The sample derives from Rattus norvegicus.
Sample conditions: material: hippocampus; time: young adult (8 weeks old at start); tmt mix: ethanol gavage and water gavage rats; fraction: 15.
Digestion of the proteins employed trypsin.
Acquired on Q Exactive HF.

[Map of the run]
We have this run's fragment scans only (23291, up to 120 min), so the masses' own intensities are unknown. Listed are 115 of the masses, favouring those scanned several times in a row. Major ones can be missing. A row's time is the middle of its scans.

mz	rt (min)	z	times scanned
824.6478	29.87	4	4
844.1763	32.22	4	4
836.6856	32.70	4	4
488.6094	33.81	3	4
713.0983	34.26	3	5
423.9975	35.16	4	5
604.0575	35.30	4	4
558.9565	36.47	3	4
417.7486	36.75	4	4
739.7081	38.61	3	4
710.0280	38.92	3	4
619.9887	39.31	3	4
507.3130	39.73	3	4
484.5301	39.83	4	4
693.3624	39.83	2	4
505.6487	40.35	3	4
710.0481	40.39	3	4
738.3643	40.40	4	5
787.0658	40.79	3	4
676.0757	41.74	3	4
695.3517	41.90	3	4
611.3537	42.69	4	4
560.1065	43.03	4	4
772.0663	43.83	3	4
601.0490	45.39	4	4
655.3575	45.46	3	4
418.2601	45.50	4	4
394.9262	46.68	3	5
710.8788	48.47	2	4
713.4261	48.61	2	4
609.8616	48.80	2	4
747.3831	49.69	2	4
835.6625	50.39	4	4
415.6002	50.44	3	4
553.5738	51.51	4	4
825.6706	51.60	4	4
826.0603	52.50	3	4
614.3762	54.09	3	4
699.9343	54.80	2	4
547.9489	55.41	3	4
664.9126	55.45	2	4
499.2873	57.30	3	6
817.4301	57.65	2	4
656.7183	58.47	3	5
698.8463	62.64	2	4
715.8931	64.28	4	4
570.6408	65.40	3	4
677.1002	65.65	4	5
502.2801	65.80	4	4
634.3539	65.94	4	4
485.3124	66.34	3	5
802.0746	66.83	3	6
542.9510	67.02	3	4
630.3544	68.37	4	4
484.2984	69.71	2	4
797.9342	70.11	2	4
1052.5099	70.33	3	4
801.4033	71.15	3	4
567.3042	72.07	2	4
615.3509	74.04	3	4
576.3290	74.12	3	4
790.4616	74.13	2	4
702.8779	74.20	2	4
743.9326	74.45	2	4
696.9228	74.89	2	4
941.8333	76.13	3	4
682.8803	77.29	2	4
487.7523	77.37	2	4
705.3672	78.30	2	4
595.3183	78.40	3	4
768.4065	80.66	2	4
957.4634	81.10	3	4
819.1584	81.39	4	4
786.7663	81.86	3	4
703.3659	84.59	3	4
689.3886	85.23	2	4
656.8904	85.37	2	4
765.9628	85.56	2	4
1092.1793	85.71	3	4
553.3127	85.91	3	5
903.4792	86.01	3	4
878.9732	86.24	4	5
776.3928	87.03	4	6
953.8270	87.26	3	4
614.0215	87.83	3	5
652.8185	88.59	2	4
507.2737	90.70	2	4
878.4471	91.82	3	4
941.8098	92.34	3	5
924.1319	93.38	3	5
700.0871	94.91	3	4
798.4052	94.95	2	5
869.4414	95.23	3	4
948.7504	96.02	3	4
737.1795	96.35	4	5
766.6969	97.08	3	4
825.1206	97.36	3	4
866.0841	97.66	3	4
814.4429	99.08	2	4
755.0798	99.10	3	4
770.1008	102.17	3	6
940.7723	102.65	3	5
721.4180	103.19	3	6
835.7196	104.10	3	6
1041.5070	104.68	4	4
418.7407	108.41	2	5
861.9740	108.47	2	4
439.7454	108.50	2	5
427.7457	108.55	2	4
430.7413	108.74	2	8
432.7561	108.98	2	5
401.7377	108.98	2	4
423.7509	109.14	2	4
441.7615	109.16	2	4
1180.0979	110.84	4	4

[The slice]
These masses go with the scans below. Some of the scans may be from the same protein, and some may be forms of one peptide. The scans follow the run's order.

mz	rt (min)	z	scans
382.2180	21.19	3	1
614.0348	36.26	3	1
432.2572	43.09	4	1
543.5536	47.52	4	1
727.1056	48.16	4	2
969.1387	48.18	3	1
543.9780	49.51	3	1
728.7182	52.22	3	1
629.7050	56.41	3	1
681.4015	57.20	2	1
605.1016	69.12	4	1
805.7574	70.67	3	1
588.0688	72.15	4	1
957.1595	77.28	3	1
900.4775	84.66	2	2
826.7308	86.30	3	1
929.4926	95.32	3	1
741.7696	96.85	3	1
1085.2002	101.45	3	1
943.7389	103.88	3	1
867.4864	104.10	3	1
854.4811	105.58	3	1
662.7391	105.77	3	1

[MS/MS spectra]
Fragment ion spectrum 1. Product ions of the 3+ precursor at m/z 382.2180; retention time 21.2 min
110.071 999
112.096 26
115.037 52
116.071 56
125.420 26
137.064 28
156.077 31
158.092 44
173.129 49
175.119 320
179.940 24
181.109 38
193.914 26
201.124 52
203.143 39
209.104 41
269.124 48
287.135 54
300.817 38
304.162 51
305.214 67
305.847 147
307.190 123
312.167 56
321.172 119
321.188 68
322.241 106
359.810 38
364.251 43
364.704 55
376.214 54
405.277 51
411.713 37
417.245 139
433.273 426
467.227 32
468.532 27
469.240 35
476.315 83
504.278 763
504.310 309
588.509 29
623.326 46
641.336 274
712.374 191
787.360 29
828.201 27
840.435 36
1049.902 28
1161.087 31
ID: [+304.2071]-QAHSLER - firm
From: Myelin proteolipid protein (Plp1, P60203)
Peak assignments:
175.119  y1
304.162  y2
417.245  y3
504.278  y4
641.336  y5
321.172  y5++
712.374  y6
433.273  b1
504.310  b2
321.188  b3++
364.704  b4++
158.092  y1-NH3
287.135  y2-NH3
623.326  y5-H2O
312.167  y5-H2O++
405.277  a1
476.315  a2
376.214  parent-H2O+++
173.129  internal-SL-CO
181.109  internal-AH-CO
201.124  internal-SL
209.104  internal-AH
467.227  internal-HSLE
110.071  Imm-H
305.214  intact tag

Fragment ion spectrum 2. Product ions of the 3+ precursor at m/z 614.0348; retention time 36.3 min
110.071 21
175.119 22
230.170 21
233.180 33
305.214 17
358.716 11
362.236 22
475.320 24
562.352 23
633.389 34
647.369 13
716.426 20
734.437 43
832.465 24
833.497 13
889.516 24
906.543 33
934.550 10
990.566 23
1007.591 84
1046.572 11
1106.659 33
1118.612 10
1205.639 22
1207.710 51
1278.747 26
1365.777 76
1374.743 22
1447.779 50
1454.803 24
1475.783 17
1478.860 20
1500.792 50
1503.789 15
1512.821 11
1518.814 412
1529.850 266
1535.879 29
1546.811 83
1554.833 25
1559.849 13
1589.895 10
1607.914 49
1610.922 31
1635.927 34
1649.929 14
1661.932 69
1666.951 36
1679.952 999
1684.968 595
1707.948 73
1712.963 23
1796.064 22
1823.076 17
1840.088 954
ID: [+304.2071]-GLSATVTGGQK[+304.2071]GR - good
From: Myelin proteolipid protein (Plp1, P60203)
Peak assignments:
175.119  y1
906.543  y6
1007.591  y7
1106.659  y8
1207.710  y9
1278.747  y10
1365.777  y11
1478.860  y12
362.236  b1
475.320  b2
562.352  b3
633.389  b4
734.437  b5
833.497  b6
934.550  b7
889.516  y6-NH3
990.566  y7-NH3
716.426  b5-H2O
1840.088  parent
305.214  intact tag

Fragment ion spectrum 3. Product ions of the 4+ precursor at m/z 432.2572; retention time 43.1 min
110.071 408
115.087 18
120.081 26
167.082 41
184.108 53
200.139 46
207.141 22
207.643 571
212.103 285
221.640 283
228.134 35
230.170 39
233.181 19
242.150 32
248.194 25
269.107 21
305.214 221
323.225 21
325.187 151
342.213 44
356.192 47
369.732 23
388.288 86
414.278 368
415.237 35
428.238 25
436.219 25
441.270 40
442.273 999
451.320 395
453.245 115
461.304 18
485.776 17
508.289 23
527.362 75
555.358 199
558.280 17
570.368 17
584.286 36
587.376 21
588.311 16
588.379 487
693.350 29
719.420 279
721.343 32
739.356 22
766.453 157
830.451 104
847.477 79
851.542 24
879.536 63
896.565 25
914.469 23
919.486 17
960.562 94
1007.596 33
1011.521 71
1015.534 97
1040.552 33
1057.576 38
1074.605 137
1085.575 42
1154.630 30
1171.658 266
ID: [+304.2071]-HLPNLQMHK[+304.2071] - firm
From: TP53-binding protein 1 (Tp53bp1, F1M842)
Peak assignments:
451.320  y1
588.379  y2
719.420  y3
847.477  y4
960.562  y5
1074.605  y6
1171.658  y7
442.273  b1
221.640  b1++
555.358  b2
766.453  b4
879.536  b5
1007.596  b6
570.368  y2-H2O
830.451  y4-NH3
1057.576  y6-NH3
1154.630  y7-NH3
414.278  a1
527.362  a2
851.542  a5
184.108  internal-PN-CO
200.139  internal-NL-CO
212.103  internal-PN
228.134  internal-NL
242.150  internal-LQ
269.107  internal-MH
325.187  internal-LPN
356.192  internal-NLQ
453.245  internal-PNLQ
584.286  internal-PNLQM
721.343  internal-PNLQMH
110.071  Imm-H
305.214  intact tag

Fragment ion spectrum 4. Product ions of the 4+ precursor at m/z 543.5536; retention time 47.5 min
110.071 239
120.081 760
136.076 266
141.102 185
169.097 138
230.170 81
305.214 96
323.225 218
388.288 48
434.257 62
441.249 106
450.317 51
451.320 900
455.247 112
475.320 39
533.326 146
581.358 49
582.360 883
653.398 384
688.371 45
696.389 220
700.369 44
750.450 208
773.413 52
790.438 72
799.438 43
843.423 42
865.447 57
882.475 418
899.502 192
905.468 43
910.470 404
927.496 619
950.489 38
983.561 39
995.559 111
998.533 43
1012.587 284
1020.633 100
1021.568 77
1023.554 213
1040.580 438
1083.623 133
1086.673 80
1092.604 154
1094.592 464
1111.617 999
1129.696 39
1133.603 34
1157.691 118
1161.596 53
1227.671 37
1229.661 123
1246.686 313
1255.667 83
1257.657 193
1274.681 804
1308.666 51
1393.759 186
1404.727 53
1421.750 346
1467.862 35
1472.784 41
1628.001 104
ID: [+304.2071]-QVSNGHIAYFPAMK[+304.2071] - firm
From: Nck-associated protein 1 (Nckap1, P55161)
Peak assignments:
451.320  y1
582.360  y2
653.398  y3
750.450  y4
790.438  b5
927.496  b6
1040.580  b7
1111.617  b8
1274.681  b9
1421.750  b10
1227.671  y8-NH3
773.413  b5-NH3
910.470  b6-NH3
455.247  b6-H2O++
1023.554  b7-NH3
1094.592  b8-NH3
1257.657  b9-NH3
1404.727  b10-NH3
899.502  a6
1012.587  a7
1083.623  a8
1246.686  a9
1393.759  a10
141.102  internal-PA-CO
169.097  internal-PA
110.071  Imm-H
120.081  Imm-F
136.076  Imm-Y
305.214  intact tag

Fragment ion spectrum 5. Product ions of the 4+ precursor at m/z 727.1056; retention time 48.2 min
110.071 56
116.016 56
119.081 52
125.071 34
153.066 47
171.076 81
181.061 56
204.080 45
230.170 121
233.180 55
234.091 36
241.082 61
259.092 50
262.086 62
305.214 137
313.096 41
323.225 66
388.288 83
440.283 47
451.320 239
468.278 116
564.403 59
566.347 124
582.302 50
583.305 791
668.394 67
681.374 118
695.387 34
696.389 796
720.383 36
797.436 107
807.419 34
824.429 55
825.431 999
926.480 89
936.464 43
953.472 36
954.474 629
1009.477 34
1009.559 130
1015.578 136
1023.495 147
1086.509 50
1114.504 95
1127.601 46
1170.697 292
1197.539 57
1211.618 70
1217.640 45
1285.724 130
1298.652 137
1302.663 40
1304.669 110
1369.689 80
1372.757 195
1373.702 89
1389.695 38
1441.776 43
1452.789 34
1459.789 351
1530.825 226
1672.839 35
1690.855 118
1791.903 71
ID: [+304.2071]-YDLEEC[+57.0215]TC[+57.0215]ASSDGK[+304.2071]DDK[+304.2071] - firm
From: Disintegrin and metalloproteinase domain-containing protein 10 (Adam10, Q10743)
Peak assignments:
451.320  y1
566.347  y2
681.374  y3
1170.697  y5
1285.724  y6
1372.757  y7
1459.789  y8
1530.825  y9
1690.855  y10
1791.903  y11
468.278  b1
583.305  b2
696.389  b3
825.431  b4
954.474  b5
1114.504  b6
1441.776  y8-H2O
1672.839  y10-H2O
807.419  b4-H2O
936.464  b5-H2O
1197.539  b7-H2O
440.283  a1
668.394  a3
797.436  a4
926.480  a5
1086.509  a6
234.091  internal-C[+57.0215]T-CO
241.082  internal-EE-H2O
259.092  internal-EE
262.086  internal-C[+57.0215]T
720.383  internal-DGK[+304.2071]D
305.214  intact tag

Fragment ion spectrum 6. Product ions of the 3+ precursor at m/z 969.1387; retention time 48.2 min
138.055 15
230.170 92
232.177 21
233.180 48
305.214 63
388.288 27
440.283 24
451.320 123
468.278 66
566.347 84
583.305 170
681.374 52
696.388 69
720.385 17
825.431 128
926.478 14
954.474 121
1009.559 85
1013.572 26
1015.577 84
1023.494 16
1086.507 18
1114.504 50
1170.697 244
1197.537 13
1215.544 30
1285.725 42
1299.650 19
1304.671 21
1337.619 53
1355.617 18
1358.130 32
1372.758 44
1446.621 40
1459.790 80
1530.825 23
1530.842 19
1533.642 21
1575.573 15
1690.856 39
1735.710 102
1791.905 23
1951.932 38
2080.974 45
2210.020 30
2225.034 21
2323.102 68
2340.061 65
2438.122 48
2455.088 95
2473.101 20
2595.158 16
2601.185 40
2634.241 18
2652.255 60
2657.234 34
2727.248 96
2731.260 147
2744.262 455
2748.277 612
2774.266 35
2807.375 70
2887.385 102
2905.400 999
The same neutral mass as scan 5, at another charge and at about the same time. Recurring here: scan 5's y3, y5, y6, y7, y8, y9, y10 and y11.
ID: [+304.2071]-YDLEEC[+57.0215]TC[+57.0215]ASSDGK[+304.2071]DDK[+304.2071] - firm
From: Disintegrin and metalloproteinase domain-containing protein 10 (Adam10, Q10743)
Peak assignments:
451.320  y1
566.347  y2
681.374  y3
1170.697  y5
1285.725  y6
1372.758  y7
1459.790  y8
1530.825  y9
1690.856  y10
1791.905  y11
1951.932  y12
2080.974  y13
2210.020  y14
2323.102  y15
2438.122  y16
468.278  b1
583.305  b2
696.388  b3
825.431  b4
954.474  b5
1114.504  b6
1215.544  b7
1446.621  b9
1533.642  b10
1735.710  b12
2225.034  b14
2340.061  b15
2455.088  b16
1197.537  b7-H2O
440.283  a1
926.478  a5
1086.507  a6
2905.400  parent
720.385  internal-DGK[+304.2071]D
305.214  intact tag

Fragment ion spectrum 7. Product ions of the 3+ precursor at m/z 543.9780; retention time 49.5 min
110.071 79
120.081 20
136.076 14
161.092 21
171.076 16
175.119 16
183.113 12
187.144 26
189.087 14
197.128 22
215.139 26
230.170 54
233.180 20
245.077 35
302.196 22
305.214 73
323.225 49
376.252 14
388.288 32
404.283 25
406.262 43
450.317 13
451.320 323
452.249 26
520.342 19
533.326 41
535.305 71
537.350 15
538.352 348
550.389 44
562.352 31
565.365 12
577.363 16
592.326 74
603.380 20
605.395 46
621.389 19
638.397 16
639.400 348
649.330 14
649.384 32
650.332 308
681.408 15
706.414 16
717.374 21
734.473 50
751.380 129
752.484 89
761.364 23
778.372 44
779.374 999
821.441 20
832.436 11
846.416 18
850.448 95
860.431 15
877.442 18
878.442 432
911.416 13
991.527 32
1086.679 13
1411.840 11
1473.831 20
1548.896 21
ID: [+304.2071]-TEDEVLTSK[+304.2071] - firm
From: RCG51149 (Trir, A6IY38)
Peak assignments:
451.320  y1
538.352  y2
639.400  y3
752.484  y4
406.262  b1
535.305  b2
650.332  b3
779.374  b4
878.442  b5
991.527  b6
520.342  y2-H2O
621.389  y3-H2O
734.473  y4-H2O
761.364  b4-H2O
860.431  b5-H2O
751.380  a4
850.448  a5
161.092  internal-TS-CO
171.076  internal-TS-H2O
187.144  internal-LT-CO
189.087  internal-TS
197.128  internal-LT-H2O
215.139  internal-LT
245.077  internal-ED
305.214  intact tag

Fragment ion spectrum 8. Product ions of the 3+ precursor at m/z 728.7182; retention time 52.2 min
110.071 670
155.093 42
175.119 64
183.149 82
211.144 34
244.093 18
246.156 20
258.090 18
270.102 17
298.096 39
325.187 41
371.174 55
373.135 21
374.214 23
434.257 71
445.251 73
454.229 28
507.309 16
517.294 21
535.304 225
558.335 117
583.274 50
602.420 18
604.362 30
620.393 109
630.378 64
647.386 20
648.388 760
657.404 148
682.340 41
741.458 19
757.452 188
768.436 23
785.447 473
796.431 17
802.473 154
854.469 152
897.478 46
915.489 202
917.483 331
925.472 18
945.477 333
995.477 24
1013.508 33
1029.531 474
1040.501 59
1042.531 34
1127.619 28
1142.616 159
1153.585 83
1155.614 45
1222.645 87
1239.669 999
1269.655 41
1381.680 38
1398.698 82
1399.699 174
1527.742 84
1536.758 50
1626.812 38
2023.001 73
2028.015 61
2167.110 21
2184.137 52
ID: [+304.2071]-ETLHC[+57.0215]PLNEEVIAQAR - firm
From: E3 ubiquitin-protein ligase (Ubr1, D5MTG9)
Peak assignments:
175.119  y1
246.156  y2
374.214  y3
445.251  y4
558.335  y5
657.404  y6
915.489  y8
1029.531  y9
1142.616  y10
1239.669  y11
1399.699  y12
1536.758  y13
434.257  b1
535.304  b2
648.388  b3
785.447  b4
945.477  b5
1042.531  b6
1155.614  b7
1269.655  b8
1398.698  b9
1527.742  b10
1626.812  b11
768.436  y7-H2O
897.478  y8-H2O
1222.645  y11-NH3
517.294  b2-H2O
630.378  b3-H2O
1381.680  b9-NH3
507.309  a2
620.393  a3
757.452  a4
917.483  a5
1127.619  a7
2184.137  parent
183.149  internal-PL-CO
211.144  internal-PL
244.093  internal-NE
258.090  internal-C[+57.0215]P
270.102  internal-HC[+57.0215]-CO
298.096  internal-HC[+57.0215]
325.187  internal-PLN
371.174  internal-C[+57.0215]PL
373.135  internal-NEE
454.229  internal-PLNE
583.274  internal-PLNEE
682.340  internal-PLNEEV
110.071  Imm-H

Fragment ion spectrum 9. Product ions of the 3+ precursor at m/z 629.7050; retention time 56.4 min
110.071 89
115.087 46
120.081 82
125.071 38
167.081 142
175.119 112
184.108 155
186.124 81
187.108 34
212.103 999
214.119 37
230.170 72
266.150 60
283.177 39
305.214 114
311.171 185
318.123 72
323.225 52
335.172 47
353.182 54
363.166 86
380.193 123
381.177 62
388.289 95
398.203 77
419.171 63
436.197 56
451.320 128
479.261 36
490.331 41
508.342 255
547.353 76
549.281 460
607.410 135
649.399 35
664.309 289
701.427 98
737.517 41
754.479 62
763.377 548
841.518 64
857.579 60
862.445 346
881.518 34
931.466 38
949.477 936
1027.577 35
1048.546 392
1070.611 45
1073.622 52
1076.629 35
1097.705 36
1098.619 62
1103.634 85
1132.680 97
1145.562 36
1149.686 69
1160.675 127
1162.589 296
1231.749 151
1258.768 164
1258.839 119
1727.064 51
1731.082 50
ID: K[+304.2071]GGPGPTFSFVGK[+304.2071] - fair; alternatively [+304.2071]-KGGPGPTFSFVGK[+304.2071] - speculative
Localization is not certain.
From: RCG51149 (Trir, A6IY38)
Peak assignments for the first candidate:
451.320  y1
508.342  y2
607.410  y3
754.479  y4
841.518  y5
490.331  b2
547.353  b3
701.427  b5
881.518  b7-H2O
120.081  Imm-F
305.214  intact tag

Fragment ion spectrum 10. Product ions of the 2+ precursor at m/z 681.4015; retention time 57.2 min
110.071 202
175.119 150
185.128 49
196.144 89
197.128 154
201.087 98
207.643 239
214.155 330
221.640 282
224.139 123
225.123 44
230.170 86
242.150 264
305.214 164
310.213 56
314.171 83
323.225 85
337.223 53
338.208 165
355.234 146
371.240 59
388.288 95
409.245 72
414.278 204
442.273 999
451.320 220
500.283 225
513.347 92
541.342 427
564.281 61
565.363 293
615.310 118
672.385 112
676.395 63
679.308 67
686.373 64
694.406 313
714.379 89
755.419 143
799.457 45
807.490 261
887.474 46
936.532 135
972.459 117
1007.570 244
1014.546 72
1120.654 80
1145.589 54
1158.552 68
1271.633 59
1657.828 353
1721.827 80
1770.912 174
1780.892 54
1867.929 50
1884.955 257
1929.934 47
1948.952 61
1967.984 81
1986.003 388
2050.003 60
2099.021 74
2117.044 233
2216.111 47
ID: QLIAELENK[+304.2071] - firm
From: Dystrobrevin (Dtna, A0A8I5ZQM2)
Peak assignments:
451.320  y1
565.363  y2
694.406  y3
807.490  y4
936.532  y5
1007.570  y6
1120.654  y7
242.150  b2
355.234  b3
676.395  y3-H2O
224.139  b2-H2O
225.123  b2-NH3
337.223  b3-H2O
338.208  b3-NH3
409.245  b4-NH3
214.155  a2
314.171  internal-IAE
305.214  intact tag

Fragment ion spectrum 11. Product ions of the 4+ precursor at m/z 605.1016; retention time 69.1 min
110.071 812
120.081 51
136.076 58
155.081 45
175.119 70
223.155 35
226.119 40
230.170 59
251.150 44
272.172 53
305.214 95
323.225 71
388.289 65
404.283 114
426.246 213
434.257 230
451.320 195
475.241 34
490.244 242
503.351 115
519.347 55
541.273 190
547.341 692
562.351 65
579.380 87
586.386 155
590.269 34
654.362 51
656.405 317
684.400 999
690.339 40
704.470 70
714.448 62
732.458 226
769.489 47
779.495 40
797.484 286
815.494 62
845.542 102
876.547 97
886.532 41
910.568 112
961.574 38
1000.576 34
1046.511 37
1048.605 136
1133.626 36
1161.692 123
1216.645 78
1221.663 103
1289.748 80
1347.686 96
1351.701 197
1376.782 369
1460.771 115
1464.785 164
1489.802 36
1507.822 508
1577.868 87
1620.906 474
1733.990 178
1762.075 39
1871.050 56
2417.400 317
ID: [+304.2071]-ELHLLMSQLSQEK[+304.2071]PR - firm
From: Mitogen-activated protein kinase kinase kinase 10 (Map3k10, D3ZG83)
Peak assignments:
175.119  y1
272.172  y2
704.470  y3
961.574  y5
1048.605  y6
1161.692  y7
1289.748  y8
1376.782  y9
1507.822  y10
1620.906  y11
1733.990  y12
1871.050  y13
434.257  b1
547.341  b2
684.400  b3
797.484  b4
910.568  b5
1489.802  y10-H2O
519.347  a2
656.405  a3
769.489  a4
223.155  internal-LH-CO
251.150  internal-LH
562.351  internal-EK[+304.2071]
110.071  Imm-H
305.214  intact tag

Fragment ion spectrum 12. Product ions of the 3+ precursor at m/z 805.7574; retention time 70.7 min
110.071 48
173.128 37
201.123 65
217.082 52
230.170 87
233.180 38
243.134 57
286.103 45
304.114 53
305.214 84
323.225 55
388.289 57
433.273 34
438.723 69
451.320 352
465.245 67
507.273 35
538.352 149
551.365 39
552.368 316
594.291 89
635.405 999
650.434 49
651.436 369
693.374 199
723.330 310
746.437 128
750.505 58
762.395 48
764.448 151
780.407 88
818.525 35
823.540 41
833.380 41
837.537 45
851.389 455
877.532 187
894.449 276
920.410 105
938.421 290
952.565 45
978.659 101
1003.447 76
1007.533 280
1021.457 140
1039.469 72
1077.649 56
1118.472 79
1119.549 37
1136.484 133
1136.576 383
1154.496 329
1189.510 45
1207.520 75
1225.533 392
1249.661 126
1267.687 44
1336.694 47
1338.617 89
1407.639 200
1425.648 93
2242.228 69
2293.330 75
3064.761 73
ID: [+304.2071]-C[+57.0215]EEQSTDAISIIEPSK[+304.2071] - firm
From: TP53-binding protein 1 (Tp53bp1, F1M842)
Peak assignments:
451.320  y1
538.352  y2
635.405  y3
764.448  y4
877.532  y5
1077.649  y7
465.245  b1
594.291  b2
723.330  b3
851.389  b4
938.421  b5
1039.469  b6
1154.496  b7
1225.533  b8
1338.617  b9
1425.648  b10
746.437  y4-H2O
833.380  b4-H2O
920.410  b5-H2O
1021.457  b6-H2O
1136.484  b7-H2O
1207.520  b8-H2O
1407.639  b10-H2O
173.128  internal-IS-CO
201.123  internal-IS
217.082  internal-TD
243.134  internal-IE
286.103  internal-STD-H2O
304.114  internal-STD
305.214  intact tag

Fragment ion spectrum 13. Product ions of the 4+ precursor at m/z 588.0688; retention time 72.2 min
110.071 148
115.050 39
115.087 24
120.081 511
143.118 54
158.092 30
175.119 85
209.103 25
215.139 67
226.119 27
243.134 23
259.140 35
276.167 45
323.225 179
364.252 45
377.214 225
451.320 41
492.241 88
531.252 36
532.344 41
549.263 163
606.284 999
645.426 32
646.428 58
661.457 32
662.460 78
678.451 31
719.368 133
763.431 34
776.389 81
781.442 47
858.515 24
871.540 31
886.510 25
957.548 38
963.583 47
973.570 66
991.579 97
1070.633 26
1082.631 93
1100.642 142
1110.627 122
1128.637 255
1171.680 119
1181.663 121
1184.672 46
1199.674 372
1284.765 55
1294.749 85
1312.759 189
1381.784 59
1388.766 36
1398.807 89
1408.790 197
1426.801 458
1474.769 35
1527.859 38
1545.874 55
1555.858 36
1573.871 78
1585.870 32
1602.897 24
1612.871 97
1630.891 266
ID: [+304.2071]-ELFSPLHALNFGIGGDTTR - firm
From: Platelet-activating factor acetylhydrolase IB subunit alpha2 (Pafah1b2, O35264)
Peak assignments:
175.119  y1
276.167  y2
377.214  y3
492.241  y4
549.263  y5
606.284  y6
719.368  y7
776.389  y8
781.442  b4
991.579  b6
1128.637  b7
1199.674  b8
1312.759  b9
1426.801  b10
1573.871  b11
1630.891  b12
158.092  y1-NH3
259.140  y2-NH3
531.252  y5-H2O
763.431  b4-H2O
973.570  b6-H2O
1110.627  b7-H2O
1181.663  b8-H2O
1294.749  b9-H2O
1408.790  b10-H2O
1555.858  b11-H2O
1612.871  b12-H2O
963.583  a6
1100.642  a7
1171.680  a8
1284.765  a9
1398.807  a10
1545.874  a11
1602.897  a12
115.050  internal-GG
209.103  internal-HA
110.071  Imm-H
120.081  Imm-F

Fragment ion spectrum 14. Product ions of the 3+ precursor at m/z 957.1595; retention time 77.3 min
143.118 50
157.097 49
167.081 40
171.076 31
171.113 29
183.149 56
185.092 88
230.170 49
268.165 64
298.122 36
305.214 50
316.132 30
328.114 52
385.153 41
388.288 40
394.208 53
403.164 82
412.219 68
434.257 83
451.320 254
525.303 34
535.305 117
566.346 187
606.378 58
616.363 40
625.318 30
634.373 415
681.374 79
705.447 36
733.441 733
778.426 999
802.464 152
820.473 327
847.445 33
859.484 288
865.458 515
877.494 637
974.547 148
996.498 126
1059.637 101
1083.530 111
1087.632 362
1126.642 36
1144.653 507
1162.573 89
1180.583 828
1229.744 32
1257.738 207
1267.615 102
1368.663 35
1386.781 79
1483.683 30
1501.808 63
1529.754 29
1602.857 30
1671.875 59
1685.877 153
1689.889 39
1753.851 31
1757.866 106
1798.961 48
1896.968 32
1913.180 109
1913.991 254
ID: [+304.2071]-ETVVSGPLGIEDTSPSMSPDDK[+304.2071] - firm
From: TP53-binding protein 1 (Tp53bp1, F1M842)
Peak assignments:
451.320  y1
566.346  y2
681.374  y3
778.426  y4
865.458  y5
996.498  y6
1083.530  y7
1180.583  y8
1267.615  y9
1368.663  y10
1483.683  y11
434.257  b1
535.305  b2
634.373  b3
733.441  b4
820.473  b5
877.494  b6
974.547  b7
1087.632  b8
1144.653  b9
1257.738  b10
1386.781  b11
1501.808  b12
1602.857  b13
1689.889  b14
847.445  y5-H2O
1162.573  y8-H2O
616.363  b3-H2O
802.464  b5-H2O
859.484  b6-H2O
1126.642  b9-H2O
1671.875  b14-H2O
606.378  a3
705.447  a4
1059.637  a8
1229.744  a10
143.118  internal-LG-CO
157.097  internal-SP-CO
167.081  internal-SP-H2O
171.113  internal-LG
185.092  internal-SP
268.165  internal-GPL
298.122  internal-PSM-H2O
316.132  internal-PSM
328.114  internal-PDD
403.164  internal-SPSM
625.318  internal-PLGIED
305.214  intact tag

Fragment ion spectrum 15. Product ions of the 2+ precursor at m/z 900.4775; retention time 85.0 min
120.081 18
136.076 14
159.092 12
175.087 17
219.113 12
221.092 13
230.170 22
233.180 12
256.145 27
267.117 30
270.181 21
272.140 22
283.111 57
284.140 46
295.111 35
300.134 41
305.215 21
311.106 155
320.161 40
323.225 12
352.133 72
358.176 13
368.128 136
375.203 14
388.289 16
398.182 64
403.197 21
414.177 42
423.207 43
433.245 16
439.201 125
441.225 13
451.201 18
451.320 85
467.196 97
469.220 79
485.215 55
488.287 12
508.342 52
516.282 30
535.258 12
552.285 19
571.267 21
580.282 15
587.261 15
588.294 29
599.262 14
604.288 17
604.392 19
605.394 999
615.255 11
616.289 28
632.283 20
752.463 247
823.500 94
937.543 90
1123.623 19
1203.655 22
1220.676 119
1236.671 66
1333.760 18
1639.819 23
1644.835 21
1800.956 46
ID: M[+15.9949]YGVLPWNAFPGK[+304.2071] - firm
From: Myelin proteolipid protein (Plp1, P60203)
Peak assignments:
451.320  y1
508.342  y2
605.394  y3
752.463  y4
823.500  y5
937.543  y6
1123.623  y7
1220.676  y8
1333.760  y9
311.106  b2
368.128  b3
467.196  b4
580.282  b5
1203.655  y8-NH3
403.197  b4-CH4SO
516.282  b5-CH4SO
283.111  a2
439.201  a4
552.285  a5
219.113  internal-AF
221.092  internal-YG
256.145  internal-PW-CO
270.181  internal-GVL
284.140  internal-PW
320.161  internal-YGV
398.182  internal-PWN
433.245  internal-YGVL
469.220  internal-PWNA
616.289  internal-PWNAF
120.081  Imm-F
136.076  Imm-Y
159.092  Imm-W
305.215  intact tag

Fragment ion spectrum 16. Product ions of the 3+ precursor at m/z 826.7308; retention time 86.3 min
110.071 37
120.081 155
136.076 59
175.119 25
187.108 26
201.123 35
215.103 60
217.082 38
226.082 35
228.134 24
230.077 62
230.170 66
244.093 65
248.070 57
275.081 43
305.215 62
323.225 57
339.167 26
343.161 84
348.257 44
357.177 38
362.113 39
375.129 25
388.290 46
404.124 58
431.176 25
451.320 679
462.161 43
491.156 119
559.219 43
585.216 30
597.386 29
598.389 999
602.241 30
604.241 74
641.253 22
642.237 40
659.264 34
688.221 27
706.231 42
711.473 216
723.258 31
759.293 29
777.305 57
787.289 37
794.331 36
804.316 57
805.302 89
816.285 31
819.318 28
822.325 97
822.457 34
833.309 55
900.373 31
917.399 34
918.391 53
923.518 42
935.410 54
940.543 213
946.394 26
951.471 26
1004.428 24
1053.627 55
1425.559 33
ID: VDTDGNGYISC[+57.0215]NELNDLFK[+304.2071] - firm
From: Lymphocyte cytosolic protein 1 (Lcp1, A0A8I6G984)
Peak assignments:
451.320  y1
598.389  y2
711.473  y3
940.543  y5
1053.627  y6
215.103  b2
431.176  b4
602.241  b6
659.264  b7
822.325  b8
935.410  b9
1425.559  b13
923.518  y5-NH3
585.216  b6-NH3
641.253  b7-H2O
642.237  b7-NH3
804.316  b8-H2O
805.302  b8-NH3
917.399  b9-H2O
918.391  b9-NH3
1004.428  b10-H2O
187.108  a2
794.331  a8
201.123  internal-IS
217.082  internal-DT
226.082  internal-NE-H2O
228.134  internal-LN
230.077  internal-ND
244.093  internal-NE
248.070  internal-SC[+57.0215]
275.081  internal-C[+57.0215]N
339.167  internal-NEL-H2O
343.161  internal-LND
357.177  internal-NEL
362.113  internal-SC[+57.0215]N
404.124  internal-C[+57.0215]NE
491.156  internal-SC[+57.0215]NE
120.081  Imm-F
136.076  Imm-Y
305.215  intact tag

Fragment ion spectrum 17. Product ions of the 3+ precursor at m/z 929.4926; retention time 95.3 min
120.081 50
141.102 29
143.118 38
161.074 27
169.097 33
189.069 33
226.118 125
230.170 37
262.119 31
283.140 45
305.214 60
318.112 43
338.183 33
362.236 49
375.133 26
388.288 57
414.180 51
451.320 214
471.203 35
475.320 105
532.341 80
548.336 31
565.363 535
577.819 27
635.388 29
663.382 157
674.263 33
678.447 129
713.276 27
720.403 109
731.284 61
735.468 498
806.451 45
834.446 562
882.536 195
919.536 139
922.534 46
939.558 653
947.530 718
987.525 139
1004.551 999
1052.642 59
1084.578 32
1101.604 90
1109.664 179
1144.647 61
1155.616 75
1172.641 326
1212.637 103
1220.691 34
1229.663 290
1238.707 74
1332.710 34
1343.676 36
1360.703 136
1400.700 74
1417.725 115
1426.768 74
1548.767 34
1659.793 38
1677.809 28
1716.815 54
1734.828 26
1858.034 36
ID: [+304.2071]-GIGMGNLGPAGMGMEGIGFGINK[+304.2071] - firm
From: Heterogeneous nuclear ribonucleoprotein M (Hnrnpm, Q62826)
Peak assignments:
451.320  y1
565.363  y2
678.447  y3
735.468  y4
882.536  y5
939.558  y6
1052.642  y7
1109.664  y8
1238.707  y9
1426.768  y11
362.236  b1
475.320  b2
532.341  b3
663.382  b4
720.403  b5
834.446  b6
947.530  b7
1004.551  b8
1101.604  b9
1172.641  b10
1229.663  b11
1360.703  b12
1417.725  b13
1548.767  b14
1677.809  b15
1734.828  b16
548.336  y2-NH3
922.534  y6-NH3
1220.691  y9-H2O
987.525  b8-NH3
1084.578  b9-NH3
1155.616  b10-NH3
1212.637  b11-NH3
1343.676  b12-NH3
1400.700  b13-NH3
1659.793  b15-H2O
1716.815  b16-H2O
635.388  a4
806.451  a6
919.536  a7
1144.647  a10
1332.710  a12
141.102  internal-PA-CO
161.074  internal-GM-CO
169.097  internal-PA
189.069  internal-GM
226.118  internal-GPA
262.119  internal-GFG
283.140  internal-GPAG
318.112  internal-GME
375.133  internal-GMEG
414.180  internal-PAGMG
120.081  Imm-F
305.214  intact tag

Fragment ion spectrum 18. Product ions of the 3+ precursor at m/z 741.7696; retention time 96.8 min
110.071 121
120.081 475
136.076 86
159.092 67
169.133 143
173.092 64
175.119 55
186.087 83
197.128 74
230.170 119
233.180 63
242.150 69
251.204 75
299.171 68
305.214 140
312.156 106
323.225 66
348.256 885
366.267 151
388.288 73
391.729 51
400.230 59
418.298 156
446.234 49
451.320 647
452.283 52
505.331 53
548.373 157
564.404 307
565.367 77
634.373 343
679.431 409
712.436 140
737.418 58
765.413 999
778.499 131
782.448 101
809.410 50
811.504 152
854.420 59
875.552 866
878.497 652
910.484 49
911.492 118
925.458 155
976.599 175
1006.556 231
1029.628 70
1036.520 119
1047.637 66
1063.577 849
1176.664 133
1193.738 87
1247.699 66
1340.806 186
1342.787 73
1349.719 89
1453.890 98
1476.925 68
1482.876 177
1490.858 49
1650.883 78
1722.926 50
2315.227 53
ID: [+304.2071]-ISEMIQGLATPVDLK[+304.2071] - firm
From: Integrator complex subunit 7 (Ints7, A0ABK0LTG8)
Peak assignments:
451.320  y1
564.404  y2
679.431  y3
778.499  y4
875.552  y5
976.599  y6
1047.637  y7
418.298  b1
505.331  b2
634.373  b3
765.413  b4
878.497  b5
1006.556  b6
1063.577  b7
1176.664  b8
1247.699  b9
1029.628  y7-H2O
737.418  a4
169.133  internal-PV-CO
173.092  internal-AT
186.087  internal-QG
197.128  internal-PV
242.150  internal-IQ
299.171  internal-IQG
312.156  internal-PVD
305.214  intact tag

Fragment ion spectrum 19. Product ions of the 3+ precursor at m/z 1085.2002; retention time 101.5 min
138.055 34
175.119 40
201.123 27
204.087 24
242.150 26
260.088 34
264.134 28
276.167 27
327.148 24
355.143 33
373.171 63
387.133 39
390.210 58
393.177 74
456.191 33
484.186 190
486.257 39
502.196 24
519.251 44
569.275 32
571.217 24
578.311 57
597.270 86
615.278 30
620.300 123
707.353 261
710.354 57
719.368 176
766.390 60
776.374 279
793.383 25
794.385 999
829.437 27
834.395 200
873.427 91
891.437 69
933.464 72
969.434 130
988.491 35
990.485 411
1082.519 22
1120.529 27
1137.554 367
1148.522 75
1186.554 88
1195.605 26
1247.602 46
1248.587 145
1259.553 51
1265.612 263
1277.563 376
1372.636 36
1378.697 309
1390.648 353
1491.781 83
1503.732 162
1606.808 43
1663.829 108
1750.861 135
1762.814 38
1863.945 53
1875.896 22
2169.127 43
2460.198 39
ID: [+304.2071]-GSEESPPC[+57.0215]EILSGDIIQFGVDVTENTR - firm
From: Sarcolemmal membrane-associated protein (Slmap, P0C219)
Peak assignments:
175.119  y1
276.167  y2
390.210  y3
519.251  y4
620.300  y5
719.368  y6
834.395  y7
933.464  y8
990.485  y9
1137.554  y10
569.275  y10++
1265.612  y11
1378.697  y12
1491.781  y13
1606.808  y14
1663.829  y15
1750.861  y16
1863.945  y17
2460.198  y22
578.311  b3
707.353  b4
794.385  b5
891.437  b6
988.491  b7
1148.522  b8
1277.563  b9
1390.648  b10
1503.732  b11
1762.814  b14
1875.896  b15
1120.529  y10-NH3
1247.602  y11-H2O
1248.587  y11-NH3
776.374  b5-H2O
873.427  b6-H2O
1259.553  b9-H2O
1372.636  b10-H2O
766.390  a5
201.123  internal-LS
242.150  internal-IQ
260.088  internal-SGD
355.143  internal-PPC[+57.0215]
373.171  internal-LSGD
387.133  internal-PC[+57.0215]E
484.186  internal-PPC[+57.0215]E
597.270  internal-PPC[+57.0215]EI
710.354  internal-PPC[+57.0215]EIL

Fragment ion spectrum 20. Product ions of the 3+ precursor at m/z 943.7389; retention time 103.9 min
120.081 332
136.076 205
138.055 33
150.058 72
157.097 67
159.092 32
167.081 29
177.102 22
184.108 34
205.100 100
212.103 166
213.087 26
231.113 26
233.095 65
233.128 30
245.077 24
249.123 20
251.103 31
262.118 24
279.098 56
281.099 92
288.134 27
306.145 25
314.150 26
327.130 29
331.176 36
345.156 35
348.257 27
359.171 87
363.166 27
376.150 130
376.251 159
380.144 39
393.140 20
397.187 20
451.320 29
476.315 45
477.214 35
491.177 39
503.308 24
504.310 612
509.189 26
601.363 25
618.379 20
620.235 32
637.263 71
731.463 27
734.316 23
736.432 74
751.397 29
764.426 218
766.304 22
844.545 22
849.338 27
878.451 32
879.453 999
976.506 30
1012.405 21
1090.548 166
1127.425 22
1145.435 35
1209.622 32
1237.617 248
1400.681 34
ID: [+304.2071]-AQPYDPNFYDETYDYGGFTMM - firm
From: Heterogeneous nuclear ribonucleoprotein K (Hnrnpk, P61980)
Peak assignments:
150.058  y1
281.099  y2
376.251  b1
504.310  b2
601.363  b3
764.426  b4
879.453  b5
976.506  b6
1090.548  b7
1237.617  b8
1400.681  b9
348.257  a1
476.315  a2
736.432  a4
1209.622  a8
184.108  internal-PN-CO
205.100  internal-TM-CO
212.103  internal-PN
213.087  internal-DP
231.113  internal-FT-H2O
233.095  internal-TM
245.077  internal-DE
249.123  internal-FT
251.103  internal-YD-CO
262.118  internal-NF
279.098  internal-YD
288.134  internal-GFT-H2O
306.145  internal-GFT
327.130  internal-DPN
359.171  internal-PNF
363.166  internal-GGFT
376.150  internal-PYD
380.144  internal-TYD
393.140  internal-DYGG
509.189  internal-YDET
637.263  internal-PNFYD
734.316  internal-PYDPNF
766.304  internal-PNFYDE
120.081  Imm-F
136.076  Imm-Y

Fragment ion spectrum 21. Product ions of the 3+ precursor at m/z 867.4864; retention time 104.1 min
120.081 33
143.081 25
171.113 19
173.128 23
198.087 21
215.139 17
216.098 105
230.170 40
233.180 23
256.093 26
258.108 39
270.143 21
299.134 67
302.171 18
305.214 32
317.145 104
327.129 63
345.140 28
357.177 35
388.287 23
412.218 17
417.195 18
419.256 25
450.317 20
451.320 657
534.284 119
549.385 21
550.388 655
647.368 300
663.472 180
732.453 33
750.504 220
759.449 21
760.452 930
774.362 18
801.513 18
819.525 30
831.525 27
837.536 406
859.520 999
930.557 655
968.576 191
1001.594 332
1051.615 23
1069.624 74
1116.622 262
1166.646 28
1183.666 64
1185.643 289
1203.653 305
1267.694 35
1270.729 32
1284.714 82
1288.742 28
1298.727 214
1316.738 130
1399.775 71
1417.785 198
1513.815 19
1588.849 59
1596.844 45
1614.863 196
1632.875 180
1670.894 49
ID: [+304.2071]-NDLLVAADSITNTMSSLVK[+304.2071] - firm
From: Dystrobrevin (Dtna, A0A8I5ZQM2)
Peak assignments:
451.320  y1
550.388  y2
663.472  y3
750.504  y4
837.536  y5
968.576  y6
1069.624  y7
1183.666  y8
1284.714  y9
1670.894  y13
419.256  b1
534.284  b2
647.368  b3
760.452  b4
859.520  b5
930.557  b6
1001.594  b7
1116.622  b8
1203.653  b9
1316.738  b10
1417.785  b11
1632.875  b13
819.525  y5-H2O
1051.615  y7-H2O
1166.646  y8-NH3
1267.694  y9-NH3
1185.643  b9-H2O
1298.727  b10-H2O
1399.775  b11-H2O
1513.815  b12-H2O
1614.863  b13-H2O
732.453  a4
831.525  a5
1288.742  a10
143.081  internal-AA
171.113  internal-VA
198.087  internal-TN-H2O
215.139  internal-IT
216.098  internal-TN
258.108  internal-AAD
299.134  internal-TNT-H2O
302.171  internal-SIT
317.145  internal-TNT
345.140  internal-AADS
357.177  internal-VAAD
417.195  internal-DSIT
305.214  intact tag

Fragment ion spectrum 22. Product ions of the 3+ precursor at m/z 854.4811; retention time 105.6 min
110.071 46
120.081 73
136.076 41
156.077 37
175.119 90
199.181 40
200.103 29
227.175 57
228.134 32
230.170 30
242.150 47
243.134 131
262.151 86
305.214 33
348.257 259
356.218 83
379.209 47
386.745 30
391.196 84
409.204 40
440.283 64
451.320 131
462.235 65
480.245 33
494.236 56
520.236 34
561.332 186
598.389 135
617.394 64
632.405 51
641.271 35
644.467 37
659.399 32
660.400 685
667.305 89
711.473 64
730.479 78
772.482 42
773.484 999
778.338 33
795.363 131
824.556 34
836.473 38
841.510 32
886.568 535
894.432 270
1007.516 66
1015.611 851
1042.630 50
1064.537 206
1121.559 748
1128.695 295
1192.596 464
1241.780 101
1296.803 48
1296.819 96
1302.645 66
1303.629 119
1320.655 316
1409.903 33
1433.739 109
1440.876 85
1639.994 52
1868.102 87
ID: [+304.2071]-QQVLLELLQAGGIVQFEESR - firm
From: VPS8 subunit of CORVET complex (Vps8, A0A8I5XWN5)
Peak assignments:
175.119  y1
262.151  y2
391.196  y3
520.236  y4
667.305  y5
795.363  y6
894.432  y7
1007.516  y8
1064.537  y9
1121.559  y10
1192.596  y11
1320.655  y12
1433.739  y13
561.332  b2
660.400  b3
773.484  b4
886.568  b5
1015.611  b6
1128.695  b7
1241.780  b8
1440.876  b10
778.338  y6-NH3
1302.645  y12-H2O
1303.629  y12-NH3
632.405  a3
199.181  internal-LL-CO
200.103  internal-QA
227.175  internal-LL
228.134  internal-QV
242.150  internal-LQ
243.134  internal-LE
356.218  internal-LLE
120.081  Imm-F
305.214  intact tag

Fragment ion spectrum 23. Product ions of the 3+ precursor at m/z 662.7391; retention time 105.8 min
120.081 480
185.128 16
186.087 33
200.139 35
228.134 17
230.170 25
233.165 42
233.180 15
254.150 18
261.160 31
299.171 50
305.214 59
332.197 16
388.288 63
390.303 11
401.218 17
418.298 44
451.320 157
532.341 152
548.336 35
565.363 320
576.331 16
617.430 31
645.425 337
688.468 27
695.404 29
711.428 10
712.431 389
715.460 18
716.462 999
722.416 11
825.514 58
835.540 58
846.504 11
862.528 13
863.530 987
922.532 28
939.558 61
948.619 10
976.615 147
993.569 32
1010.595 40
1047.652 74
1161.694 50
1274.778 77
ID: [+304.2071]-LNLAFIANLFNK[+304.2071] - firm
From: Lymphocyte cytosolic protein 1 (Lcp1, A0A8I6G984)
Peak assignments:
451.320  y1
565.363  y2
712.431  y3
825.514  y4
939.558  y5
1010.595  y6
418.298  b1
532.341  b2
645.425  b3
716.462  b4
863.530  b5
976.615  b6
1047.652  b7
1161.694  b8
1274.778  b9
548.336  y2-NH3
695.404  y3-NH3
922.532  y5-NH3
993.569  y6-NH3
846.504  b5-NH3
390.303  a1
617.430  a3
688.468  a4
835.540  a5
948.619  a6
185.128  internal-LA
186.087  internal-AN
200.139  internal-NL-CO
228.134  internal-NL
233.165  internal-FI-CO
261.160  internal-FI
299.171  internal-NLA
332.197  internal-LAF
120.081  Imm-F
305.214  intact tag

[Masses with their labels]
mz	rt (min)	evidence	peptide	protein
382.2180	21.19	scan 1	[+304.2071]-QAHSLER	Plp1
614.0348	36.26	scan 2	[+304.2071]-GLSATVTGGQK[+304.2071]GR	Plp1
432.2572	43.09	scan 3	[+304.2071]-HLPNLQMHK[+304.2071]	Tp53bp1
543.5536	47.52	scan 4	[+304.2071]-QVSNGHIAYFPAMK[+304.2071]	Nckap1
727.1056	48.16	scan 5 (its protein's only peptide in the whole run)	[+304.2071]-YDLEEC[+57.0215]TC[+57.0215]ASSDGK[+304.2071]DDK[+304.2071]	Adam10 (rests on one peptide)
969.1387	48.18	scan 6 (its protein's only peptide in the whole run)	[+304.2071]-YDLEEC[+57.0215]TC[+57.0215]ASSDGK[+304.2071]DDK[+304.2071]	Adam10 (rests on one peptide)
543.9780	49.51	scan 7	[+304.2071]-TEDEVLTSK[+304.2071]	Trir
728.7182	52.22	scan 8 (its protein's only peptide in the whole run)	[+304.2071]-ETLHC[+57.0215]PLNEEVIAQAR	Ubr1 (rests on one peptide)
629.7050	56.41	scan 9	K[+304.2071]GGPGPTFSFVGK[+304.2071] (site uncertain)	Trir
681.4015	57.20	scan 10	QLIAELENK[+304.2071]	Dtna
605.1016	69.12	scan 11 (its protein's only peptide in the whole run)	[+304.2071]-ELHLLMSQLSQEK[+304.2071]PR	Map3k10 (rests on one peptide)
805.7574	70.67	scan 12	[+304.2071]-C[+57.0215]EEQSTDAISIIEPSK[+304.2071]	Tp53bp1
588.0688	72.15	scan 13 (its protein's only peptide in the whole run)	[+304.2071]-ELFSPLHALNFGIGGDTTR	Pafah1b2 (rests on one peptide)
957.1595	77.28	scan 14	[+304.2071]-ETVVSGPLGIEDTSPSMSPDDK[+304.2071]	Tp53bp1
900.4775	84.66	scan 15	M[+15.9949]YGVLPWNAFPGK[+304.2071]	Plp1
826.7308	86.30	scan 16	VDTDGNGYISC[+57.0215]NELNDLFK[+304.2071]	Lcp1
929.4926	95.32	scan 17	[+304.2071]-GIGMGNLGPAGMGMEGIGFGINK[+304.2071]	Hnrnpm
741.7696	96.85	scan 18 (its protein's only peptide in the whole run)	[+304.2071]-ISEMIQGLATPVDLK[+304.2071]	Ints7 (rests on one peptide)
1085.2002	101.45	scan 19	[+304.2071]-GSEESPPC[+57.0215]EILSGDIIQFGVDVTENTR	Slmap
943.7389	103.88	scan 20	[+304.2071]-AQPYDPNFYDETYDYGGFTMM	Hnrnpk
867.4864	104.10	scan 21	[+304.2071]-NDLLVAADSITNTMSSLVK[+304.2071]	Dtna
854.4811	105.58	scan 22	[+304.2071]-QQVLLELLQAGGIVQFEESR	Vps8
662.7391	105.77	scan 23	[+304.2071]-LNLAFIANLFNK[+304.2071]	Lcp1

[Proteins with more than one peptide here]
- Scans 1, 2 and 15: 3 peptides of Myelin proteolipid protein (Plp1, P60203). These scans cover residues 112-124, 131-137 and 206-218 of its 277 residues.
- Scans 3, 12 and 14: 3 peptides of TP53-binding protein 1 (Tp53bp1, F1M842). These scans cover residues 51-59, 224-239 and 1413-1434 of its 1972 residues.
- Scans 7 and 9: 2 peptides of RCG51149 (Trir, A6IY38). These scans cover residues 103-115 and 135-143 of its 173 residues.
- Scans 10 and 21: 2 peptides of Dystrobrevin (Dtna, A0A8I5ZQM2). These scans cover residues 471-479 and 619-637 of its 746 residues.
- Scans 16 and 23: 2 peptides of Lymphocyte cytosolic protein 1 (Lcp1, A0A8I6G984). These scans cover residues 113-131 and 454-465 of its 719 residues.